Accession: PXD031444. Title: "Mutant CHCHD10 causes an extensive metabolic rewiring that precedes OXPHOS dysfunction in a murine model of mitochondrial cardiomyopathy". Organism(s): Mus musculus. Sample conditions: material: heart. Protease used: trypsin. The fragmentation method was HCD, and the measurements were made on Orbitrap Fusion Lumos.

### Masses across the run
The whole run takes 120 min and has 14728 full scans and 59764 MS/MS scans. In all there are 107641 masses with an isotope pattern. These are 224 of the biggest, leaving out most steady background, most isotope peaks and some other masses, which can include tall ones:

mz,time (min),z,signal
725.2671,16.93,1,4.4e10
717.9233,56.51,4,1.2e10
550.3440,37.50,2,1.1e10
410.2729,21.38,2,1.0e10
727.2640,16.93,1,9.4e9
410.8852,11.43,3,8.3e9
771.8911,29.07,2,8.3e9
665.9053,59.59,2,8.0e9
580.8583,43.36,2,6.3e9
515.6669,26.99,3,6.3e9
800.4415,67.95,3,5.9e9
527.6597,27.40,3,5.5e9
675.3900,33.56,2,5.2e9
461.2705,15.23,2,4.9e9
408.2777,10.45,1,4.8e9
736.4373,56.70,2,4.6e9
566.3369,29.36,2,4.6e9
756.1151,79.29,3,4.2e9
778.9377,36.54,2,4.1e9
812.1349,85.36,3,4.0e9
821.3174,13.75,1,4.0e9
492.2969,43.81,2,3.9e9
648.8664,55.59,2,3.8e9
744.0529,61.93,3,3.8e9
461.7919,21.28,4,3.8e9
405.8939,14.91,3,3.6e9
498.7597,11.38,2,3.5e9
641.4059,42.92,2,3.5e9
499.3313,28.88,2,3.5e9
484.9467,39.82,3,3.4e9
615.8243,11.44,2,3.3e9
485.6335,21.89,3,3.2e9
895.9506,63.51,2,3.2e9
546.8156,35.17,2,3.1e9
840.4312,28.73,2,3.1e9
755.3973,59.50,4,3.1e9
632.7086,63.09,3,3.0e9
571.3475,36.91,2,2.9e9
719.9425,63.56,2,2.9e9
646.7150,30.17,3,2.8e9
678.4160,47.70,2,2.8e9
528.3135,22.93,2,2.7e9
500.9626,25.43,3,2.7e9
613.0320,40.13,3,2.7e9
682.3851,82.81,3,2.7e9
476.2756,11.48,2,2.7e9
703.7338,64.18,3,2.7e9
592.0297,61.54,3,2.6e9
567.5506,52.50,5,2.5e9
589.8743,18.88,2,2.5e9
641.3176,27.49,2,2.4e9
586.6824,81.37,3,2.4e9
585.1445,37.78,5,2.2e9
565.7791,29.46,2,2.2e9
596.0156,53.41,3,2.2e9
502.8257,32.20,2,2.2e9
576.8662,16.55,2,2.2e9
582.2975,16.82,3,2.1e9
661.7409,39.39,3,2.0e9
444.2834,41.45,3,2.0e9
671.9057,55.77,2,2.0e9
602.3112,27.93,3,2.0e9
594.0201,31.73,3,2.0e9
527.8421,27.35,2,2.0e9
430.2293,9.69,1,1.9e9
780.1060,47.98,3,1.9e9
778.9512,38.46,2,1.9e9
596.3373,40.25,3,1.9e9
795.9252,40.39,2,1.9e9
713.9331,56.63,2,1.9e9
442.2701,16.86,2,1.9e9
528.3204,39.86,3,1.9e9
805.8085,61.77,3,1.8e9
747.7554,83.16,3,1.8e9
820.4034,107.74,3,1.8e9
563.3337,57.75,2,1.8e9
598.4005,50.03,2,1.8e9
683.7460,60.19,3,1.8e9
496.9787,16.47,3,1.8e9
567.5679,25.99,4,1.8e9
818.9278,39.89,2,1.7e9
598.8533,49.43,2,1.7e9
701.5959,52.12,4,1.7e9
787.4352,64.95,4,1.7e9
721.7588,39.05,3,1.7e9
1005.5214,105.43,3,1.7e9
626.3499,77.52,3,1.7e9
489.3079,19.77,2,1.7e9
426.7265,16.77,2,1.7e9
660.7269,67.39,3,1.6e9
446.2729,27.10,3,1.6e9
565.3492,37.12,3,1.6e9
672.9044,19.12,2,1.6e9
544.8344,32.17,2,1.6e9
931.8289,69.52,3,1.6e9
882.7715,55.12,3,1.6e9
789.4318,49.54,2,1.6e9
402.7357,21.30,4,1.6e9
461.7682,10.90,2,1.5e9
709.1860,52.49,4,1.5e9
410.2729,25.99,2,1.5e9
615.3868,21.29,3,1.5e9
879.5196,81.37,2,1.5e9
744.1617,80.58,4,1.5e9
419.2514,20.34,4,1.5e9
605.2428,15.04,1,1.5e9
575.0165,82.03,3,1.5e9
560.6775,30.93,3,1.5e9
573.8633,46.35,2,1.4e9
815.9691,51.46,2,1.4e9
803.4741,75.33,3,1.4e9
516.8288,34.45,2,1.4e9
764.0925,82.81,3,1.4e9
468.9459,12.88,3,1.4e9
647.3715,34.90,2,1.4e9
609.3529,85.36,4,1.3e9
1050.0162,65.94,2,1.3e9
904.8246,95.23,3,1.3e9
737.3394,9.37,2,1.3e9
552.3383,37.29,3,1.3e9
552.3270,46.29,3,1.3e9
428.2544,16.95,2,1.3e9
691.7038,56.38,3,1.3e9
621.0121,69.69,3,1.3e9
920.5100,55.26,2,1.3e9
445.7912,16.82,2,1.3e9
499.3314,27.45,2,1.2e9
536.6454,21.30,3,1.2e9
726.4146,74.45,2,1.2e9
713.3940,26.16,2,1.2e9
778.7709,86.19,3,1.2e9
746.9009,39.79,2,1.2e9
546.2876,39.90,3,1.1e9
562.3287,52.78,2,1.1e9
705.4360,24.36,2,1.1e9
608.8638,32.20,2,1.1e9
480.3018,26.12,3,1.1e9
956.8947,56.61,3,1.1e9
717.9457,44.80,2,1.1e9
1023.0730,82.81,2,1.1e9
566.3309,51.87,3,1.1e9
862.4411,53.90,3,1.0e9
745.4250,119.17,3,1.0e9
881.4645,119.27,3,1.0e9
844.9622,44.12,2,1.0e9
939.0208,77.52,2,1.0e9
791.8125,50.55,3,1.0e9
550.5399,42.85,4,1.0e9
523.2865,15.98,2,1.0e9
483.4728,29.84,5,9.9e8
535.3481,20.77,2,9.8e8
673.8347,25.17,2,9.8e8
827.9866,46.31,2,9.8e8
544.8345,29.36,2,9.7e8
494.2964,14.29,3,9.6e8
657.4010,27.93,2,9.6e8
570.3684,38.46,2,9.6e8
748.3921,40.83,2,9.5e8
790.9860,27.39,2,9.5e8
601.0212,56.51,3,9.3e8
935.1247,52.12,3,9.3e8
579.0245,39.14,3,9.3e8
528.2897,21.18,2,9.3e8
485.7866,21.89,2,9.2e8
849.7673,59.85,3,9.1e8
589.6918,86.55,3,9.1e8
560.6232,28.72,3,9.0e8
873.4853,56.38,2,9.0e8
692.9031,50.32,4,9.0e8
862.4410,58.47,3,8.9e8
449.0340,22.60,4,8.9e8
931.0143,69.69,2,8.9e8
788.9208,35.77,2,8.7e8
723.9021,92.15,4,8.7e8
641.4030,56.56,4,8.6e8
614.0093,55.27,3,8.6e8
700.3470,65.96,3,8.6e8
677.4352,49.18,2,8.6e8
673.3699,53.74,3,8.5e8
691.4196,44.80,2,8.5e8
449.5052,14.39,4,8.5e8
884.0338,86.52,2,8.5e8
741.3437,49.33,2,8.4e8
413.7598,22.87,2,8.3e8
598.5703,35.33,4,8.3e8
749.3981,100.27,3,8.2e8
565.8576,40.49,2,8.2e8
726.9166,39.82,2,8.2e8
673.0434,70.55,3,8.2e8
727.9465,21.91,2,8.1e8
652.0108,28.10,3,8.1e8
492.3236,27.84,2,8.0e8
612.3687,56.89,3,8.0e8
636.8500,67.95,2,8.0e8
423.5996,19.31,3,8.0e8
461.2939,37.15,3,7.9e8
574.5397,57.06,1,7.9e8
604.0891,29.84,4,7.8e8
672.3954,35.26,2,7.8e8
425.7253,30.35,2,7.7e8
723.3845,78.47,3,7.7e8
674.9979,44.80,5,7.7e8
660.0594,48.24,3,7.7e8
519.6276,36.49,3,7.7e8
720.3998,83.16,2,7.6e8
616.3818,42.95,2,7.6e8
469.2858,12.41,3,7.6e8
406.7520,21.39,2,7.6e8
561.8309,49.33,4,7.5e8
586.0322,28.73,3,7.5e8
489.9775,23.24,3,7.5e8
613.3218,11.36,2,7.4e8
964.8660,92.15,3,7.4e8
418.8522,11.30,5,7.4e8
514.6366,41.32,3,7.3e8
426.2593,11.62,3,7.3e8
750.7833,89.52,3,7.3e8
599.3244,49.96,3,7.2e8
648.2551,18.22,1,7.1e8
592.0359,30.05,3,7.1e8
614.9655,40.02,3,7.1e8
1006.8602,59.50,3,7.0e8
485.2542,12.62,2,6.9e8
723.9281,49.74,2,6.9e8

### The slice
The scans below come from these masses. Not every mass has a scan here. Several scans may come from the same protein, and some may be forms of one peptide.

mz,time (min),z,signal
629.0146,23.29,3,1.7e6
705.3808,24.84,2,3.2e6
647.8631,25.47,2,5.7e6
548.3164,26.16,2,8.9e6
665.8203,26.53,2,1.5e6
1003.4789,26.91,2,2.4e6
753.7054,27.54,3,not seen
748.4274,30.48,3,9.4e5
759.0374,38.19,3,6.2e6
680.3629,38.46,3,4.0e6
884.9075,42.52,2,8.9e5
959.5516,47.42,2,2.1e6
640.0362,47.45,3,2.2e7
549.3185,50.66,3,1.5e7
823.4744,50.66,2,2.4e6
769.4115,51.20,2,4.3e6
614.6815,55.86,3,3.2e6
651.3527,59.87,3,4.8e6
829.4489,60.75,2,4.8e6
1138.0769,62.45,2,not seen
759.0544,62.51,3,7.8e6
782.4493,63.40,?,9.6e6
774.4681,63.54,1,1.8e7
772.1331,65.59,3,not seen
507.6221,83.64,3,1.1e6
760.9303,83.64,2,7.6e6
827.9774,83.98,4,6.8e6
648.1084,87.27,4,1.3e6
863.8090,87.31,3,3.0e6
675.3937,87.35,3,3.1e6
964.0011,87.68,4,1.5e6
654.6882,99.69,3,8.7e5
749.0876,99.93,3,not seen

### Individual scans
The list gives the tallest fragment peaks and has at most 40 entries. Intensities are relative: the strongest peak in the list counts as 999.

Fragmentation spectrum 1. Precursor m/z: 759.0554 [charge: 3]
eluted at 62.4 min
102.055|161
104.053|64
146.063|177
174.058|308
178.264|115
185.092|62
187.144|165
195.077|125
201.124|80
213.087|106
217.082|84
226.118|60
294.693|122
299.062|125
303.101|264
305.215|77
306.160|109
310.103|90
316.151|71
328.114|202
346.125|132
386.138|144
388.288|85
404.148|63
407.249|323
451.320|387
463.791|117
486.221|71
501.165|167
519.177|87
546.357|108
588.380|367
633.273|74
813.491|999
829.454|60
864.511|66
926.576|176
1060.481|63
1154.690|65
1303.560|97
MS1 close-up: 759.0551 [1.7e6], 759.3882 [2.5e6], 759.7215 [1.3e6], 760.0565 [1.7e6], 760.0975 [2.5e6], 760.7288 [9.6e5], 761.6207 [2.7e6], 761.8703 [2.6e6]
What each peak is:
102.06 Imm-E
104.05 Imm-M
146.06 a1
174.06 b1
201.12 int. VT
217.08 int. TD
226.12 int. PQ
294.69 y2^2+
303.10 b2
305.22 tag ion
316.15 int. TDV
328.11 int. ETD-H2O
346.13 int. ETD
386.14 b3-H2O
404.15 b3
407.25 y4^2+
451.32 y1
463.79 y5^2+
501.17 b4-H2O
519.18 b4
588.38 y2
813.49 y4
829.45 y12^2+
926.58 y5
1154.69 y7
Likeliest peptide: [+42.0106]-METDVTSDTVEVLPQHK[+304.2071]
P(correct): 99%

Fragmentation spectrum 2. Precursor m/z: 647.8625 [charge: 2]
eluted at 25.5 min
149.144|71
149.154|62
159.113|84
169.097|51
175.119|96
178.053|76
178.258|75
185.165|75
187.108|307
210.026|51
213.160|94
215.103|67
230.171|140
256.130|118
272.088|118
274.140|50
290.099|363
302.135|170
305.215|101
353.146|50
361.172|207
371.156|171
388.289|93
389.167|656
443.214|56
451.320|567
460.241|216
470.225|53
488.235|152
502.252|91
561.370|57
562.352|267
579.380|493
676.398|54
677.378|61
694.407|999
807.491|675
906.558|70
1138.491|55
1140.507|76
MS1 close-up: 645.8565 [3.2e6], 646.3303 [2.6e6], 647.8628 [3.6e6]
What each peak is:
159.11 a2
169.10 b2-H2O
185.17 int. VI-CO
187.11 b2
213.16 int. VI
215.10 int. DV
256.13 b3-H2O
272.09 int. SSD-H2O
274.14 b3
290.10 int. SSD
302.14 int. SDV
305.22 tag ion
361.17 a4
371.16 b4-H2O
389.17 b4
443.21 int. DVID
451.32 y1
460.24 a5
470.23 b5-H2O
488.24 b5
561.37 y2-H2O
562.35 y2-NH3
579.38 y2
676.40 y3-H2O
677.38 y3-NH3
694.41 y3
807.49 y4
906.56 y5
Likeliest peptide: VSSDVIDQK[+304.2071]
P(correct): 99%

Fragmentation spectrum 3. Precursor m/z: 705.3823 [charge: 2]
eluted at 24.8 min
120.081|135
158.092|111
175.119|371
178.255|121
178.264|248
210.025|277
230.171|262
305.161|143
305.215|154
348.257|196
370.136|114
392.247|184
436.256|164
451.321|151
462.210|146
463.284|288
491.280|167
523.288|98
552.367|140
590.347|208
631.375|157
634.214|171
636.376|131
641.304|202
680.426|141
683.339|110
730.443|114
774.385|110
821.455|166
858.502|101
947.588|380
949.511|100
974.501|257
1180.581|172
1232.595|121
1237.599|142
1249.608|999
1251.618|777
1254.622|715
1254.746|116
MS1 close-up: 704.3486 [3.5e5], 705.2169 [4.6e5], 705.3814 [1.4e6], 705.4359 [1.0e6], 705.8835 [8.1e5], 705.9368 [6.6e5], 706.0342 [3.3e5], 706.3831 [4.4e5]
What each peak is:
158.09 y1-NH3
175.12 y1
305.22 tag ion
436.26 b1
523.29 b2
636.38 b3
774.39 y7
821.46 b5
949.51 b6
974.50 y9
Likeliest peptide: [+304.2071]-MSLGQQQSAR
P(correct): 99%

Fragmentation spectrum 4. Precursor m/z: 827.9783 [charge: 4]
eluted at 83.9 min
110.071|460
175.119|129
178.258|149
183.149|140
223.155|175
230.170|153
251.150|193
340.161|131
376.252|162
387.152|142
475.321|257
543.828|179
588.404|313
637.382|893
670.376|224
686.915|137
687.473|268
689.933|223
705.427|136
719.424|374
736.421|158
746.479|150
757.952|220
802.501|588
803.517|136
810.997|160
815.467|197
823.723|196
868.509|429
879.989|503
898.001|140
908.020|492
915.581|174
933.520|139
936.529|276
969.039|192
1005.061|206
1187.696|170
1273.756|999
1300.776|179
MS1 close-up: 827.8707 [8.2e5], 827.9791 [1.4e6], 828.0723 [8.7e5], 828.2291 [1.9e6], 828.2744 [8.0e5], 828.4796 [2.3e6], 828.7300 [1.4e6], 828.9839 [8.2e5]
What each peak is:
110.07 Imm-H
175.12 y1
223.16 int. LH-CO
251.15 int. LH
376.25 b1
387.15 int. EDAA
475.32 b2
588.40 b3
637.38 y9^2+
670.38 y16^3+
686.92 y10^2+
687.47 b4
719.42 b11^2+
746.48 int. EALK[+304.2071]
757.95 y12^2+
802.50 b5
815.47 y13^2+
823.72 prec-NH3^4+
879.99 y14^2+
898.00 b14^2+
915.58 b6
933.52 b15^2+
936.53 y15^2+
969.04 b16^2+
1005.06 y16^2+
1187.70 b9
1273.76 y9
1300.78 b10
Likeliest peptide: [+304.2071]-AVLVDLNGTLHIEDAAVPGAQEALK[+304.2071]R
P(correct): 99%

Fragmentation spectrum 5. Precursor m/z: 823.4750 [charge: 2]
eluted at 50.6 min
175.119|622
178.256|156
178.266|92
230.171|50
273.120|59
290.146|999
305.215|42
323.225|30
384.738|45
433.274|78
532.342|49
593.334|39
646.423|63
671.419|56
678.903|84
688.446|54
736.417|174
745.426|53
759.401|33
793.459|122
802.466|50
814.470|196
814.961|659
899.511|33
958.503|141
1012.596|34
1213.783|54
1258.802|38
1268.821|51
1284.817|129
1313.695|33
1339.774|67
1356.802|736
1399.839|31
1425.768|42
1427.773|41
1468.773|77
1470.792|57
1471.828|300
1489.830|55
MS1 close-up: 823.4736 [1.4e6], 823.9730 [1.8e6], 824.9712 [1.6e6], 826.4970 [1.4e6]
What each peak is:
175.12 y1
273.12 y2-NH3
290.15 y2
305.22 tag ion
433.27 b1
532.34 b2
671.42 b3-NH3
678.90 b9^2+
688.45 b3
736.42 b10^2+
814.47 prec-H2O^2+
814.96 prec-NH3^2+
899.51 b5-NH3
958.50 y8
1012.60 b6-NH3
1339.77 b9-NH3
1356.80 b9
1471.83 b10
Likeliest peptide: [+304.2071]-QVRPMLLVDDR
P(correct): 98%

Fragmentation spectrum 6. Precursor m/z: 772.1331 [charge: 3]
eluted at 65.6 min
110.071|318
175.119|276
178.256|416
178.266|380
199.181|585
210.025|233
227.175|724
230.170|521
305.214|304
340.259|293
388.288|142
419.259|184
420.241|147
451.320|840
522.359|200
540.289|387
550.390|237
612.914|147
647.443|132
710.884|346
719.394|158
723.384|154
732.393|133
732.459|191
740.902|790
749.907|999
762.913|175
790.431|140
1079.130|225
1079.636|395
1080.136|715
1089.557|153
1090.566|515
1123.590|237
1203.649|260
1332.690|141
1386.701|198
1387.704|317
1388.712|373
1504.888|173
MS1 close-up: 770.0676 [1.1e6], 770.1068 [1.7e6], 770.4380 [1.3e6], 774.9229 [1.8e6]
What each peak is:
305.21 tag ion
419.26 b1
451.32 y1
550.39 y2
612.91 y5^2+
732.46 b4
1090.57 b7
1203.65 b8
1332.69 b9
Likeliest peptide: [+304.2071]-NSLLNEDLEK[+304.2071]VK[+304.2071]
P(correct): 99%

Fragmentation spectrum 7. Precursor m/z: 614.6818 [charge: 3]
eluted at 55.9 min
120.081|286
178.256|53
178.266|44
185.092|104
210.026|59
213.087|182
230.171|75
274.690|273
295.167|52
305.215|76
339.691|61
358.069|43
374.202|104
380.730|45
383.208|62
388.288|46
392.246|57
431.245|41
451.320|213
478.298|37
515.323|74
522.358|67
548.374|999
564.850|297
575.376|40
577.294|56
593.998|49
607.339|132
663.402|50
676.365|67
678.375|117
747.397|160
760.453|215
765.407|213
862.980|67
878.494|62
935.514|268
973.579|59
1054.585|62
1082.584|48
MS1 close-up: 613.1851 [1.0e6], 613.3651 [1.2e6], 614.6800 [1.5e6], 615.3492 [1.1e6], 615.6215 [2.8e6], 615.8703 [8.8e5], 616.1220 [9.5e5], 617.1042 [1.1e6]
What each peak is:
120.08 Imm-F
185.09 int. PD-CO
213.09 int. PD
274.69 y2^2+
305.22 tag ion
380.73 y4^2+
392.25 b1
451.32 y1
548.37 y2
607.34 b3
663.40 y3
678.38 b4
747.40 b5-H2O
760.45 y4
765.41 b5
878.49 b6
935.51 b7
1054.59 a8
1082.58 b8
Likeliest peptide: [+304.2071]-SSQASLGFPDPK[+304.2071]
P(correct): 99%

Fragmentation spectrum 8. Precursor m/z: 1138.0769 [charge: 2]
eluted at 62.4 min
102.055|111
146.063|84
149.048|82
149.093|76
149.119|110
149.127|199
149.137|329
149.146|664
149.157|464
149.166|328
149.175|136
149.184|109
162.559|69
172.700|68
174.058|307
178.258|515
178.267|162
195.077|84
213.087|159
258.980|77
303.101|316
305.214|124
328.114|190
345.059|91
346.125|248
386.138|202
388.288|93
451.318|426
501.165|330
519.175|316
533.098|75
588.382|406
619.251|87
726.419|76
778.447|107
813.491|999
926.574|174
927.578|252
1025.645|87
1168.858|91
The same neutral mass as scan 1, in a different charge state and at about the same time. The peaks in common include that scan's b1, b2, b4, y1, y2, y4 and y5.
What each peak is:
102.06 Imm-E
146.06 a1
174.06 b1
303.10 b2
305.21 tag ion
328.11 int. ETD-H2O
346.13 int. ETD
386.14 b3-H2O
451.32 y1
501.17 b4-H2O
519.18 b4
588.38 y2
726.42 y10-H2O^2+
813.49 y4
926.57 y5
1025.65 y6
Likeliest peptide: [+42.0106]-METDVTSDTVEVLPQHK[+304.2071]
P(correct): 99%

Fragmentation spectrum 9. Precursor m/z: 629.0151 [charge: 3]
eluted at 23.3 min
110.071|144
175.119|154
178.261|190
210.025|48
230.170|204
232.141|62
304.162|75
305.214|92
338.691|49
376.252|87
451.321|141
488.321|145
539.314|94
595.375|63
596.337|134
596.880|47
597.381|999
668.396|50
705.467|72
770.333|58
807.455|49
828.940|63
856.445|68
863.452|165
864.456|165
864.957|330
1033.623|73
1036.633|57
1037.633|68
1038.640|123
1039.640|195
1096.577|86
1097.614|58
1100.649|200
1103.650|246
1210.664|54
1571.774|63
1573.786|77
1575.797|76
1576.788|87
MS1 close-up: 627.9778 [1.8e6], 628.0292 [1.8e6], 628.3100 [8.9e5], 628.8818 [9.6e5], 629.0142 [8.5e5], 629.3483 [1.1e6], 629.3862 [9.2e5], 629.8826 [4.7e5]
What each peak is:
110.07 Imm-H
175.12 y1
304.16 y2
305.21 tag ion
338.69 b3^2+
376.25 b1
539.31 b2
1096.58 y6
Likeliest peptide: [+304.2071]-AYHLAC[+57.0215]K[+304.2071]EER
P(correct): 99%

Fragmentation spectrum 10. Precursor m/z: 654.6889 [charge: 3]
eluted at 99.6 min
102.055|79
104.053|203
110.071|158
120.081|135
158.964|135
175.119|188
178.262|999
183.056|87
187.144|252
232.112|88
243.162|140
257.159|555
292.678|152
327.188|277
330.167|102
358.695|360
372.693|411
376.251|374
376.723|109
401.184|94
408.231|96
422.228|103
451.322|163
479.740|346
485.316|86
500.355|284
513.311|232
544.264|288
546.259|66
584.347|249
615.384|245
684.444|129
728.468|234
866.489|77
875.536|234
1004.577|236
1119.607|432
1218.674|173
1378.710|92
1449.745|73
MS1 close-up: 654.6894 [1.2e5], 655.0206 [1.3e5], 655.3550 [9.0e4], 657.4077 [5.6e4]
What each peak is:
102.06 Imm-E
110.07 Imm-H
120.08 Imm-F
175.12 y1
257.16 b2^2+
292.68 b3^2+
372.69 b4^2+
376.25 b1
422.23 b5^2+
479.74 b6^2+
485.32 a2
500.36 y4
513.31 b2
544.26 b7^2+
584.35 b3
615.38 y5
728.47 y6
875.54 y7
1004.58 y8
1119.61 y9
1218.67 y10
1378.71 y11
1449.75 y12
Likeliest peptide: [+304.2071]-AHAC[+57.0215]VDEFLDLVLR
P(correct): 99%

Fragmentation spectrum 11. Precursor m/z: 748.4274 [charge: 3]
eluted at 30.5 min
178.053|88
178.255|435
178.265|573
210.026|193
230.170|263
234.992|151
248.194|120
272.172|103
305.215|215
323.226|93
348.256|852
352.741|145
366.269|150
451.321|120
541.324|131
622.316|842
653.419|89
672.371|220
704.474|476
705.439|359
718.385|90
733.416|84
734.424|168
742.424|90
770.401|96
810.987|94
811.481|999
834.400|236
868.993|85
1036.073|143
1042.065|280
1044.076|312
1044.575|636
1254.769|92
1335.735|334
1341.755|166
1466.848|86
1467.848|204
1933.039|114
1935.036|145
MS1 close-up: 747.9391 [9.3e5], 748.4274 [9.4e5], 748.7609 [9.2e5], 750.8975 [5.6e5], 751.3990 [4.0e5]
What each peak is:
272.17 y2
305.22 tag ion
352.74 y3^2+
541.32 y9^3+
622.32 b2
704.47 y3
705.44 y7^2+
742.42 prec-H2O^3+
770.40 b8^2+
811.48 y9^2+
834.40 b4
868.99 y10^2+
Likeliest peptide: [+304.2071]-W[+15.9949]DPDK[+304.2071]TGDK[+304.2071]PR
P(correct): 90%

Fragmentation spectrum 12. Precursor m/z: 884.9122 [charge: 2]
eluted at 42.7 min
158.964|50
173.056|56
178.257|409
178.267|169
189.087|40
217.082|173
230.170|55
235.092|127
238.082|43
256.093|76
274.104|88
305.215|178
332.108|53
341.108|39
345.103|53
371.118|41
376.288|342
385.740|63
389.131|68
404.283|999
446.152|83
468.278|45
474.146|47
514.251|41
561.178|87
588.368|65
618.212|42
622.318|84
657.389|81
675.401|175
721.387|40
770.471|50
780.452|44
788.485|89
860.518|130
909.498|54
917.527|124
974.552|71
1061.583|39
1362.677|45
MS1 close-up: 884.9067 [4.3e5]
What each peak is:
173.06 int. GD
217.08 y2-H2O
235.09 y2
256.09 int. EGS-H2O
274.10 int. EGS
305.22 tag ion
332.11 y3-H2O
345.10 int. GDGD
376.29 a1
389.13 y4-H2O
404.28 b1
514.25 int. PSSLE
561.18 y6-H2O
588.37 b3
657.39 b4-H2O
675.40 b4
770.47 b5-H2O
788.49 b5
917.53 b6
974.55 b7
1061.58 b8
1362.68 b11
Likeliest peptide: [+304.2071]-VPSSLEGSEGDGDTD
P(correct): 90%

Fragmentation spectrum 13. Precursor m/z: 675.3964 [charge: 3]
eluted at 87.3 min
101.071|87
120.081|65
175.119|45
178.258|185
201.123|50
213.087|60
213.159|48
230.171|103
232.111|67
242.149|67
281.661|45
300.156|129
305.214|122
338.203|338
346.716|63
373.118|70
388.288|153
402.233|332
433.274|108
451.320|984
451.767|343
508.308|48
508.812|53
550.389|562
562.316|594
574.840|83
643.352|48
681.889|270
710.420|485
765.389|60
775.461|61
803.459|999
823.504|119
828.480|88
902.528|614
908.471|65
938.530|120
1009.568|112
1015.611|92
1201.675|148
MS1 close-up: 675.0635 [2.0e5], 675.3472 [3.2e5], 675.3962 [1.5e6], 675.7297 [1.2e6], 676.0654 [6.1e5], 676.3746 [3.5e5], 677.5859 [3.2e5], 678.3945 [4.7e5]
What each peak is:
101.07 Imm-Q
213.16 int. VI
242.15 int. LQ
300.16 int. IAD
305.21 tag ion
433.27 b1
451.32 y1
550.39 y2
562.32 b2
710.42 y3
775.46 a4
803.46 b4
823.50 y4
902.53 b5
938.53 y5
1009.57 y6
1015.61 b6
1201.68 b8
Likeliest peptide: [+304.2071]-QELQVIADLC[+57.0215]VK[+304.2071]
P(correct): 99%

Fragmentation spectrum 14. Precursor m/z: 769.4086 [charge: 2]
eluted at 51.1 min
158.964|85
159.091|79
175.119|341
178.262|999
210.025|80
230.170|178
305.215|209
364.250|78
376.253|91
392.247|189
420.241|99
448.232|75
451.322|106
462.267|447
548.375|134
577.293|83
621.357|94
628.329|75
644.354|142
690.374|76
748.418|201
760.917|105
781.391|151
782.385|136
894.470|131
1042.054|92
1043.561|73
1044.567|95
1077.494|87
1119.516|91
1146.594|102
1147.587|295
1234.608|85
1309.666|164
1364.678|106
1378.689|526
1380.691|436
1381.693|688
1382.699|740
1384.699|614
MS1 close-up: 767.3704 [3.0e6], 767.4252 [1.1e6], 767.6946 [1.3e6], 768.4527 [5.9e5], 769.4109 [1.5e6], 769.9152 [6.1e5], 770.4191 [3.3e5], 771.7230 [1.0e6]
What each peak is:
159.09 Imm-W
175.12 y1
305.22 tag ion
364.25 a1
392.25 b1
448.23 y3
621.36 b3
644.35 y5
781.39 b4
894.47 b5
1146.59 y9
Likeliest peptide: [+304.2071]-STQC[+57.0215]IPVSWR
P(correct): 99%

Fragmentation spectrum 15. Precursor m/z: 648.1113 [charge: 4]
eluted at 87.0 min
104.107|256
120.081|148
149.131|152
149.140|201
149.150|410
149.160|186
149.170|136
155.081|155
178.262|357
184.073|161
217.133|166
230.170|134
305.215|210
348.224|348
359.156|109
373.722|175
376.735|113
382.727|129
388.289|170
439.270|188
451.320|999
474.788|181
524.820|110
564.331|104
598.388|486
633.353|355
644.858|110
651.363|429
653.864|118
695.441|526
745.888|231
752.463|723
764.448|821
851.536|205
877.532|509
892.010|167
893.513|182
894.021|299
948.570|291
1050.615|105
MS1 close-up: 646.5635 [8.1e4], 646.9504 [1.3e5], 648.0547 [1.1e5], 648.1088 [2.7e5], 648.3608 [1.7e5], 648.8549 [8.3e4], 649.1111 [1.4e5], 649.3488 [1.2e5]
What each peak is:
120.08 Imm-F
155.08 int. GP
305.22 tag ion
348.22 y3^2+
359.16 int. TQE
376.74 y4^2+
451.32 y1
564.33 b3
598.39 y2
633.35 b4-H2O
651.36 b4
695.44 y3
752.46 y4
764.45 b5
851.54 y5
877.53 b6
948.57 b7
Likeliest peptide: [+304.2071]-STASLLATQESDVMVGPFK[+304.2071]
P(correct): 99%

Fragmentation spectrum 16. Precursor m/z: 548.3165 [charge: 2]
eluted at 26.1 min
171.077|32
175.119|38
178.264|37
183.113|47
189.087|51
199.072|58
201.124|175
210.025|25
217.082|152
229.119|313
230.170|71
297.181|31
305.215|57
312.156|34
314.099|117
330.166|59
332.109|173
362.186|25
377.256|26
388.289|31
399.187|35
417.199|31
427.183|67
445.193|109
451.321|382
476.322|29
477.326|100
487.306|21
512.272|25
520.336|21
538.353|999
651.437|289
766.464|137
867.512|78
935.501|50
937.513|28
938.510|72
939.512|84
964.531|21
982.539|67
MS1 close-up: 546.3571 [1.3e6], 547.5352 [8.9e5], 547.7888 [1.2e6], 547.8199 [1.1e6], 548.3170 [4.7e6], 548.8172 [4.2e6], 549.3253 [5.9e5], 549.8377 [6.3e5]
What each peak is:
189.09 int. DT-CO
199.07 int. DT-H2O
201.12 a2
217.08 int. DT
229.12 b2
305.22 tag ion
312.16 b3-H2O
314.10 int. DTD-H2O
330.17 b3
332.11 int. DTD
417.20 a4
427.18 b4-H2O
445.19 b4
451.32 y1
538.35 y2
651.44 y3
766.46 y4
867.51 y5
964.53 y6-H2O
982.54 y6
Likeliest peptide: IDTDLSK[+304.2071]
P(correct): 99%

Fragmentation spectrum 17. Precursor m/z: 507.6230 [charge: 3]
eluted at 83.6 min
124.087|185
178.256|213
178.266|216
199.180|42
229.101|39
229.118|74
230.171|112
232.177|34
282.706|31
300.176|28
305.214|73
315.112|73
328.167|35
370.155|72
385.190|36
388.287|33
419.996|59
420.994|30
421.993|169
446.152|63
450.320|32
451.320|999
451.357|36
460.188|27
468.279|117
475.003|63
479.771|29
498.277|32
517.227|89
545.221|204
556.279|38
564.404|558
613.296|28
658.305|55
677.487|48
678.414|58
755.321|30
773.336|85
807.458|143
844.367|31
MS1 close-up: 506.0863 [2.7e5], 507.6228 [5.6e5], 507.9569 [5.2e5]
What each peak is:
229.10 int. PM
229.12 int. LD
282.71 y2^2+
305.21 tag ion
315.11 b3
328.17 int. PMV
385.19 int. GPMV
446.15 b4
451.32 y1
517.23 a5
545.22 b5
556.28 int. PMVLD
564.40 y2
658.31 b6
677.49 y3
755.32 b7-H2O
773.34 b7
844.37 b8
Likeliest peptide: C[+57.0215]GPMVLDALIK[+304.2071]
P(correct): 99%

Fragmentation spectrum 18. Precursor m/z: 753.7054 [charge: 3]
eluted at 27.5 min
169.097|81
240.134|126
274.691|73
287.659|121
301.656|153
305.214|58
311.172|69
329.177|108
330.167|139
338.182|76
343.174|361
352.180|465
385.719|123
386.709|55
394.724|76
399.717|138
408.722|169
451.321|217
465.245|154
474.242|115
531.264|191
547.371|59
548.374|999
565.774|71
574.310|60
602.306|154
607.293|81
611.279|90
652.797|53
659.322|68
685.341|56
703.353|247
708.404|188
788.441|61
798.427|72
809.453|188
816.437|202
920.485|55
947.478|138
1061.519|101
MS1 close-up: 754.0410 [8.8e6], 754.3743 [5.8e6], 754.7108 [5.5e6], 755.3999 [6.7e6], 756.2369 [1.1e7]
What each peak is:
274.69 y2^2+
301.66 b2^2+
305.21 tag ion
343.17 b3-H2O^2+
352.18 b3^2+
399.72 b4-H2O^2+
408.72 b4^2+
451.32 y1
465.25 b1
474.24 b5^2+
531.26 b6^2+
548.37 y2
574.31 a2
602.31 b2
611.28 b7^2+
652.80 b8-H2O^2+
685.34 b3-H2O
703.35 b3
708.40 y3
788.44 a4
798.43 b4-H2O
809.45 y4
816.44 b4
920.49 y5-NH3
947.48 b5
1061.52 b6
Likeliest peptide: [+304.2071]-C[+57.0215]HTIMNC[+57.0215]TQTC[+57.0215]PK[+304.2071]
P(correct): 99%

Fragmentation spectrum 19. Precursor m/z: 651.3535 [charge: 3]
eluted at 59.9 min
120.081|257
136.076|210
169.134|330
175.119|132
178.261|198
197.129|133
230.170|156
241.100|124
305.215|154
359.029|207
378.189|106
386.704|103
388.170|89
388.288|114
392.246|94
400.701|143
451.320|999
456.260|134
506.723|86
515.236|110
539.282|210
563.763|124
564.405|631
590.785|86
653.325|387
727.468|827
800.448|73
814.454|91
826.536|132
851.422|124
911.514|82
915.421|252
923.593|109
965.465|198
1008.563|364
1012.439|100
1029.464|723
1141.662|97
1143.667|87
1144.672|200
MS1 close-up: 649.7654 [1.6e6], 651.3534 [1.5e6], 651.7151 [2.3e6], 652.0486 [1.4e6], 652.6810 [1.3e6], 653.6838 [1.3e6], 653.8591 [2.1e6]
What each peak is:
120.08 Imm-F
136.08 Imm-Y
169.13 int. PV-CO
197.13 int. PV
305.22 tag ion
392.25 b1
451.32 y1
539.28 b2
564.41 y2
653.33 b3
727.47 y3
826.54 y4
851.42 b5-CH4SO
915.42 b5
923.59 y5
965.47 b6-CH4SO
1012.44 b6-NH3
1029.46 b6
Likeliest peptide: [+304.2071]-SM[+15.9949]NFDNPVYLK[+304.2071]
P(correct): 99%

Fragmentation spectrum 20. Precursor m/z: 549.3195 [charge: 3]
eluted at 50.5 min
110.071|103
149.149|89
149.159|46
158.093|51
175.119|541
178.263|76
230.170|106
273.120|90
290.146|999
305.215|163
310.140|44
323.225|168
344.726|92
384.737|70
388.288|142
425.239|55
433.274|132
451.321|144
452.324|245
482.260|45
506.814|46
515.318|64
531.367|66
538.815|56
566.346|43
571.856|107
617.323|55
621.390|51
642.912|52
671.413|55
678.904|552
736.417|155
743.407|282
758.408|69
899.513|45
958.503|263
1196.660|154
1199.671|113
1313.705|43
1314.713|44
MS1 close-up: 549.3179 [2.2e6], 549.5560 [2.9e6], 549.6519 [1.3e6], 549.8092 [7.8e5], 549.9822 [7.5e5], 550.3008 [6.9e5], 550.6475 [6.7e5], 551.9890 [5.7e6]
Same neutral mass as scan 5, in a different charge state and at about the same time. Recurring here: that scan's b1, b9^2+, b10^2+, y1, y2 and y8.
What each peak is:
158.09 y1-NH3
175.12 y1
273.12 y2-NH3
290.15 y2
305.22 tag ion
344.73 b3^2+
384.74 b4-NH3^2+
433.27 b1
515.32 b6^2+
571.86 b7^2+
617.32 y5
621.39 b8^2+
671.41 b3-NH3
678.90 b9^2+
736.42 b10^2+
899.51 b5-NH3
958.50 y8
Likeliest peptide: [+304.2071]-QVRPMLLVDDR
P(correct): 99%

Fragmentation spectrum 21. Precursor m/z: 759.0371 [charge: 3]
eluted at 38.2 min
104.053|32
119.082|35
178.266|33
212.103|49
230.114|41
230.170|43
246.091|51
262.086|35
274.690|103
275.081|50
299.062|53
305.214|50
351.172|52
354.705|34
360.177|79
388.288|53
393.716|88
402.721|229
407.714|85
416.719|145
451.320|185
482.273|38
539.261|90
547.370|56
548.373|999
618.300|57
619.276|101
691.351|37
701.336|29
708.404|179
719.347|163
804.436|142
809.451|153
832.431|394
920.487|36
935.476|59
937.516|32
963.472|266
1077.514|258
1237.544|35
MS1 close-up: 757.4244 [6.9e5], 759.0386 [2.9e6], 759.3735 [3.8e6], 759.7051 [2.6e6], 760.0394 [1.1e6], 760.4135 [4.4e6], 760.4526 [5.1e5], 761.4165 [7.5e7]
Compared with scan 18, the neutral mass is about 16.00 Da heavier. The peaks in common include scan 18's y1, y2, y2^2+, y3 and y4. Moved by the same mass, divided by the ion's charge: that scan's b2 to 618.30, b3 to 719.35, b3^2+ to 360.18, b4 to 832.43, b4^2+ to 416.72.
What each peak is:
104.05 Imm-M
212.10 int. TQ-H2O
230.11 int. TQ
246.09 int. MN
262.09 int. C[+57.0215]T
274.69 y2^2+
275.08 int. NC[+57.0215]
305.21 tag ion
351.17 b3-H2O^2+
354.71 y3^2+
360.18 b3^2+
407.71 b4-H2O^2+
416.72 b4^2+
451.32 y1
539.26 b6^2+
548.37 y2
618.30 b2
619.28 b7^2+
691.35 a3
701.34 b3-H2O
708.40 y3
719.35 b3
804.44 a4
809.45 y4
832.43 b4
920.49 y5-NH3
935.48 a5
937.52 y5
963.47 b5
1077.51 b6
1237.54 b7
Likeliest peptide: [+304.2071]-C[+57.0215]H[+15.9949]TIMNC[+57.0215]TQTC[+57.0215]PK[+304.2071]
P(correct): 99%

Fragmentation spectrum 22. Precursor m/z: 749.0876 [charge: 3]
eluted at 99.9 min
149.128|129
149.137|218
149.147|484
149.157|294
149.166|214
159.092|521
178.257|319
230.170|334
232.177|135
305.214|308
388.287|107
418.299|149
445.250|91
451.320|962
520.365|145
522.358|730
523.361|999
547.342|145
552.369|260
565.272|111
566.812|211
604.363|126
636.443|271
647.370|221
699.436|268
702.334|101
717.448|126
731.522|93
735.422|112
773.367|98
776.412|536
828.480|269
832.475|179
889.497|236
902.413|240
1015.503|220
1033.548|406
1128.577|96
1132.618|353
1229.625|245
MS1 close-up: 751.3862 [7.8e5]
What each peak is:
159.09 Imm-W
305.21 tag ion
418.30 b1
451.32 y1
547.34 b2
552.37 y2
604.36 b3
699.44 y3
717.45 b4
828.48 y4
832.48 b5
1033.55 b7
1132.62 b8
Likeliest peptide: [+304.2071]-IEGLDSNVWVEFTK[+304.2071]
P(correct): 99%
Likely co-fragmented peptide: [+304.2071]-DLNELQTLIEAHFENR, charge 3, m/z 749.39; its peaks: y4 565.27, b3 647.37, y5 702.33, y6 773.37, b4 776.41, b5 889.50, y7 902.41, y8 1015.50, y9 1128.58, y10 1229.63

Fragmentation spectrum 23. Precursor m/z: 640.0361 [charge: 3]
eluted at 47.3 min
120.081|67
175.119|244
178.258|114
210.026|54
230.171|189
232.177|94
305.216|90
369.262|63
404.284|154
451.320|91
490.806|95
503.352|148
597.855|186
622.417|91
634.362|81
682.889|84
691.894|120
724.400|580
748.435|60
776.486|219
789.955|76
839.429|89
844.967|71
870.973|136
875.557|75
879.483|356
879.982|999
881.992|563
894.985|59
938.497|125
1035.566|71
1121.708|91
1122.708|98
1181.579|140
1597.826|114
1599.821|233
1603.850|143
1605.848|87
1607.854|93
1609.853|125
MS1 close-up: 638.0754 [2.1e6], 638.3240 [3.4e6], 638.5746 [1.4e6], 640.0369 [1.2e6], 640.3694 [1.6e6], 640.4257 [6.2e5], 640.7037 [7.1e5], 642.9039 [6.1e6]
What each peak is:
120.08 Imm-F
175.12 y1
305.22 tag ion
369.26 b1^2+
490.81 b3^2+
597.86 b5^2+
634.36 prec-NH3^3+
682.89 b7-H2O^2+
691.89 b7^2+
724.40 y6
748.44 b8^2+
789.96 b9-H2O^2+
839.43 y7
938.50 y8
1181.58 y10
Likeliest peptide: [+304.2071]-K[+304.2071]NEVDSTLTFR
P(correct): 99%

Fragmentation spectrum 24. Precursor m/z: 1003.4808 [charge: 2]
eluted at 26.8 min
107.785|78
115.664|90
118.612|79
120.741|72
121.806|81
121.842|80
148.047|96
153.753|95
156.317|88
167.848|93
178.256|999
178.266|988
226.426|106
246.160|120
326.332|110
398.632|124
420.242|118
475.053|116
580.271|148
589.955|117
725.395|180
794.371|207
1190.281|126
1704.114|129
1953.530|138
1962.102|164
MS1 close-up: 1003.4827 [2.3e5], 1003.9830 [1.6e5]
What each peak is:
420.24 b1
580.27 b2
725.40 y3
794.37 b4
Likeliest peptide: [+304.2071]-DC[+57.0215]VDGSDEVNC[+57.0215]K[+304.2071]
P(correct): 90%

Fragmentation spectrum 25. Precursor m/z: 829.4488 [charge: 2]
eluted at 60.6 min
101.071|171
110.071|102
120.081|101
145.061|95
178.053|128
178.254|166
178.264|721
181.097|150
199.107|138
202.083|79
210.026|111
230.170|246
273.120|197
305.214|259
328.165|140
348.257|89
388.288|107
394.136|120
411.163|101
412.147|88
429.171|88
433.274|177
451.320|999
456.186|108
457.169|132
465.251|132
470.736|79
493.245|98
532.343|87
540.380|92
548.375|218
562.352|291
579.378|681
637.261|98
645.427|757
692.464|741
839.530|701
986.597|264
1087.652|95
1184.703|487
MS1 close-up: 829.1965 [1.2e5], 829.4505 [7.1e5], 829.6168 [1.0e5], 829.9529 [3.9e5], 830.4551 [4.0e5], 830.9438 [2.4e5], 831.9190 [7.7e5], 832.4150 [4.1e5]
What each peak is:
101.07 Imm-Q
120.08 Imm-F
145.06 b2
181.10 int. PT-H2O
199.11 int. PT
202.08 int. SN
273.12 b3
305.21 tag ion
451.32 y1
456.19 b5-H2O
457.17 b5-NH3
493.25 int. PTFF
562.35 y2-NH3
579.38 y2
692.46 y3
839.53 y4
986.60 y5
1087.65 y6
1184.70 y7
Likeliest peptide: SGQSNPTFFLQK[+304.2071]
P(correct): 99%

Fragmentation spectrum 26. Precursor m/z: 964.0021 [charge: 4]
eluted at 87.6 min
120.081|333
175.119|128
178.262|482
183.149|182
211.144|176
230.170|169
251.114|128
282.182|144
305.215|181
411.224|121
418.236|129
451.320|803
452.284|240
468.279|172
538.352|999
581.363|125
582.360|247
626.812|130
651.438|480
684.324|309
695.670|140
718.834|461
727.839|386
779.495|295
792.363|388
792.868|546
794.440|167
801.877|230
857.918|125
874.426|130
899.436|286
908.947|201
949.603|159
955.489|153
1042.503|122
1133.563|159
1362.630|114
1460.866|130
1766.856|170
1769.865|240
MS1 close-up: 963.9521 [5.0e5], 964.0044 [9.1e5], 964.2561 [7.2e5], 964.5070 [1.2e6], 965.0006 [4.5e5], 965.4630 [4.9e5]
What each peak is:
120.08 Imm-F
282.18 int. PLA
305.22 tag ion
411.22 int. PLAE
451.32 y1
468.28 b1
538.35 y2
581.36 b2
651.44 y3
779.50 y4
949.60 y6
1460.87 y11
Likeliest peptide: [+304.2071]-YLM[+15.9949]GNNSSEDSFLTANTVQPLAETGLQLSK[+304.2071]
P(correct): 90%

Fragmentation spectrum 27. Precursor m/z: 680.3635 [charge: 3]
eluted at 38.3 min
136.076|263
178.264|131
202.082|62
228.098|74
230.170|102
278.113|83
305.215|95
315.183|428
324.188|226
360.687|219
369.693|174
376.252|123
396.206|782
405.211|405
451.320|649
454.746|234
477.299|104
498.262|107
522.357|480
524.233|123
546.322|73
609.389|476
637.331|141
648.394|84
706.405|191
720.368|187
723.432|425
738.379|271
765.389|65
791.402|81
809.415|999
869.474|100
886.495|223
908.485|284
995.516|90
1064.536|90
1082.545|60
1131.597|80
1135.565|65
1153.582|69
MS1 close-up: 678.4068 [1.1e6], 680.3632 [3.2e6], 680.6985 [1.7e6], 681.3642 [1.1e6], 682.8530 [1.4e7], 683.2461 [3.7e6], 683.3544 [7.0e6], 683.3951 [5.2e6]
What each peak is:
136.08 Imm-Y
202.08 int. NS
278.11 int. YN
305.22 tag ion
376.25 b1
451.32 y1
477.30 b2
522.36 y2
609.39 y3
637.33 b3
706.41 y4-NH3
720.37 b4-H2O
723.43 y4
738.38 b4
791.40 b5-H2O
809.42 b5
869.47 y5-NH3
886.50 y5
908.49 b6
995.52 b7
1064.54 b8-H2O
1082.55 b8
1131.60 y8
1135.57 b9-H2O
1153.58 b9
Likeliest peptide: [+304.2071]-ATC[+57.0215]TAVSSAYNSAK[+304.2071]
P(correct): 99%

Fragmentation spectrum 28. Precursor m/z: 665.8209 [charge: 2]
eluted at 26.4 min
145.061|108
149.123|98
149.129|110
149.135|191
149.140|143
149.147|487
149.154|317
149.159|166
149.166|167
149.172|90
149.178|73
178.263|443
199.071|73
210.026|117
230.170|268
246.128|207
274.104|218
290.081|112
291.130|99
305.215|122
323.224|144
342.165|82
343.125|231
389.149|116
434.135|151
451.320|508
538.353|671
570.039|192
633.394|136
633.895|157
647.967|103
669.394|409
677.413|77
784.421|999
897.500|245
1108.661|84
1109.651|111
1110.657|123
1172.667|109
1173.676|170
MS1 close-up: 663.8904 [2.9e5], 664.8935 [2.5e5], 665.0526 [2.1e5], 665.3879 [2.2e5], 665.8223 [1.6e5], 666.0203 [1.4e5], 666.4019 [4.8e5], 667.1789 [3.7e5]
What each peak is:
145.06 b2
274.10 b3
305.22 tag ion
389.15 int. C[+57.0215]ID
434.14 b4
451.32 y1
538.35 y2
669.39 y3
784.42 y4
897.50 y5
Likeliest peptide: SGEC[+57.0215]IDMSK[+304.2071]
P(correct): 99%

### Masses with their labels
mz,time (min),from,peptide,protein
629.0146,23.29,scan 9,[+304.2071]-AYHLAC[+57.0215]K[+304.2071]EER,Pacsin1
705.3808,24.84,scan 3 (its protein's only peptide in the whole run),[+304.2071]-MSLGQQQSAR,Lmcd1 (rests on one peptide)
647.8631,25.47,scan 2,VSSDVIDQK[+304.2071],Eif3l
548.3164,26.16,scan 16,IDTDLSK[+304.2071],Sdhb
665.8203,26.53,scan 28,SGEC[+57.0215]IDMSK[+304.2071],Vldlr
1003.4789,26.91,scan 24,[+304.2071]-DC[+57.0215]VDGSDEVNC[+57.0215]K[+304.2071],Vldlr
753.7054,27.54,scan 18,[+304.2071]-C[+57.0215]HTIMNC[+57.0215]TQTC[+57.0215]PK[+304.2071],Sdhb
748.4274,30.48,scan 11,[+304.2071]-W[+15.9949]DPDK[+304.2071]TGDK[+304.2071]PR,Sdhb
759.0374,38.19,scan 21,[+304.2071]-C[+57.0215]H[+15.9949]TIMNC[+57.0215]TQTC[+57.0215]PK[+304.2071],Sdhb
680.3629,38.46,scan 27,[+304.2071]-ATC[+57.0215]TAVSSAYNSAK[+304.2071],Plin5
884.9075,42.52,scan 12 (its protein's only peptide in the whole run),[+304.2071]-VPSSLEGSEGDGDTD,Pus1 (rests on one peptide)
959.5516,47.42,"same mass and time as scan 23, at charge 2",[+304.2071]-K[+304.2071]NEVDSTLTFR,Sdhb
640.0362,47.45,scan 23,[+304.2071]-K[+304.2071]NEVDSTLTFR,Sdhb
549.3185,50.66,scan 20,[+304.2071]-QVRPMLLVDDR,Hdhd2
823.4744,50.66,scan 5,[+304.2071]-QVRPMLLVDDR,Hdhd2
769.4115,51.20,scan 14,[+304.2071]-STQC[+57.0215]IPVSWR,Vldlr
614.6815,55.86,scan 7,[+304.2071]-SSQASLGFPDPK[+304.2071],Nes
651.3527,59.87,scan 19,[+304.2071]-SM[+15.9949]NFDNPVYLK[+304.2071],Vldlr
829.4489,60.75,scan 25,SGQSNPTFFLQK[+304.2071],Acad11
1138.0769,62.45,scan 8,[+42.0106]-METDVTSDTVEVLPQHK[+304.2071],Acad11
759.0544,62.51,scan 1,[+42.0106]-METDVTSDTVEVLPQHK[+304.2071],Acad11
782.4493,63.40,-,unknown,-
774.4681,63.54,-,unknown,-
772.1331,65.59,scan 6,[+304.2071]-NSLLNEDLEK[+304.2071]VK[+304.2071],Pacsin1
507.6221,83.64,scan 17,C[+57.0215]GPMVLDALIK[+304.2071],Sdhb
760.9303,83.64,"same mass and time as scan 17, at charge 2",C[+57.0215]GPMVLDALIK[+304.2071],Sdhb
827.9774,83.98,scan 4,[+304.2071]-AVLVDLNGTLHIEDAAVPGAQEALK[+304.2071]R,Hdhd2
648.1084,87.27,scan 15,[+304.2071]-STASLLATQESDVMVGPFK[+304.2071],Pakap
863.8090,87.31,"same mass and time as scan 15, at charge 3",[+304.2071]-STASLLATQESDVMVGPFK[+304.2071],Pakap
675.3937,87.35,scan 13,[+304.2071]-QELQVIADLC[+57.0215]VK[+304.2071],Kyat3
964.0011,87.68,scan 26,[+304.2071]-YLM[+15.9949]GNNSSEDSFLTANTVQPLAETGLQLSK[+304.2071],Acad11
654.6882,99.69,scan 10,[+304.2071]-AHAC[+57.0215]VDEFLDLVLR,Plin5
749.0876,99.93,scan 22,[+304.2071]-IEGLDSNVWVEFTK[+304.2071],Kyat3

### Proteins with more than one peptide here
- Scans 1, 8, 25 and 26: 3 peptides of Acyl-CoA dehydrogenase family member 11 (Acad11, Q80XL6). These scans cover residues 1-17, 49-60 and 326-355 of its 779 residues.
- Scans 4, 5 and 20: 2 peptides of Haloacid dehalogenase-like hydrolase domain-containing protein 2 (Hdhd2, Q3UGR5). These scans cover residues 9-34 and 87-97 of its 259 residues.
- Scans 6 and 9: 2 peptides of Protein kinase C and casein kinase substrate in neurons protein 1 (Pacsin1, Q61644). These scans cover residues 100-111 and 156-165 of its 441 residues.
- Scans 10 and 27: 2 peptides of Perilipin-5 (Plin5, Q8BVZ1). These scans cover residues 49-62 and 369-382 of its 463 residues.
- Scans 11, 16, 17, 18, 21 and 23: 5 peptides of Succinate dehydrogenase [ubiquinone] iron-sulfur subunit, mitochondrial (Sdhb, Q9CQA3). These scans cover residues 49-59, 70-80, 82-92, 119-125 and 245-257 of its 282 residues.
- Scans 13 and 22: 2 peptides of Kynurenine--oxoglutarate transaminase 3 (Kyat3, Q71RI9). These scans cover residues 46-59 and 228-239 of its 455 residues.
- Scans 14, 19, 24 and 28: 4 peptides of Very low-density lipoprotein receptor (Vldlr, P98156). These scans cover residues 124-133, 302-313, 328-336 and 829-839 of its 873 residues.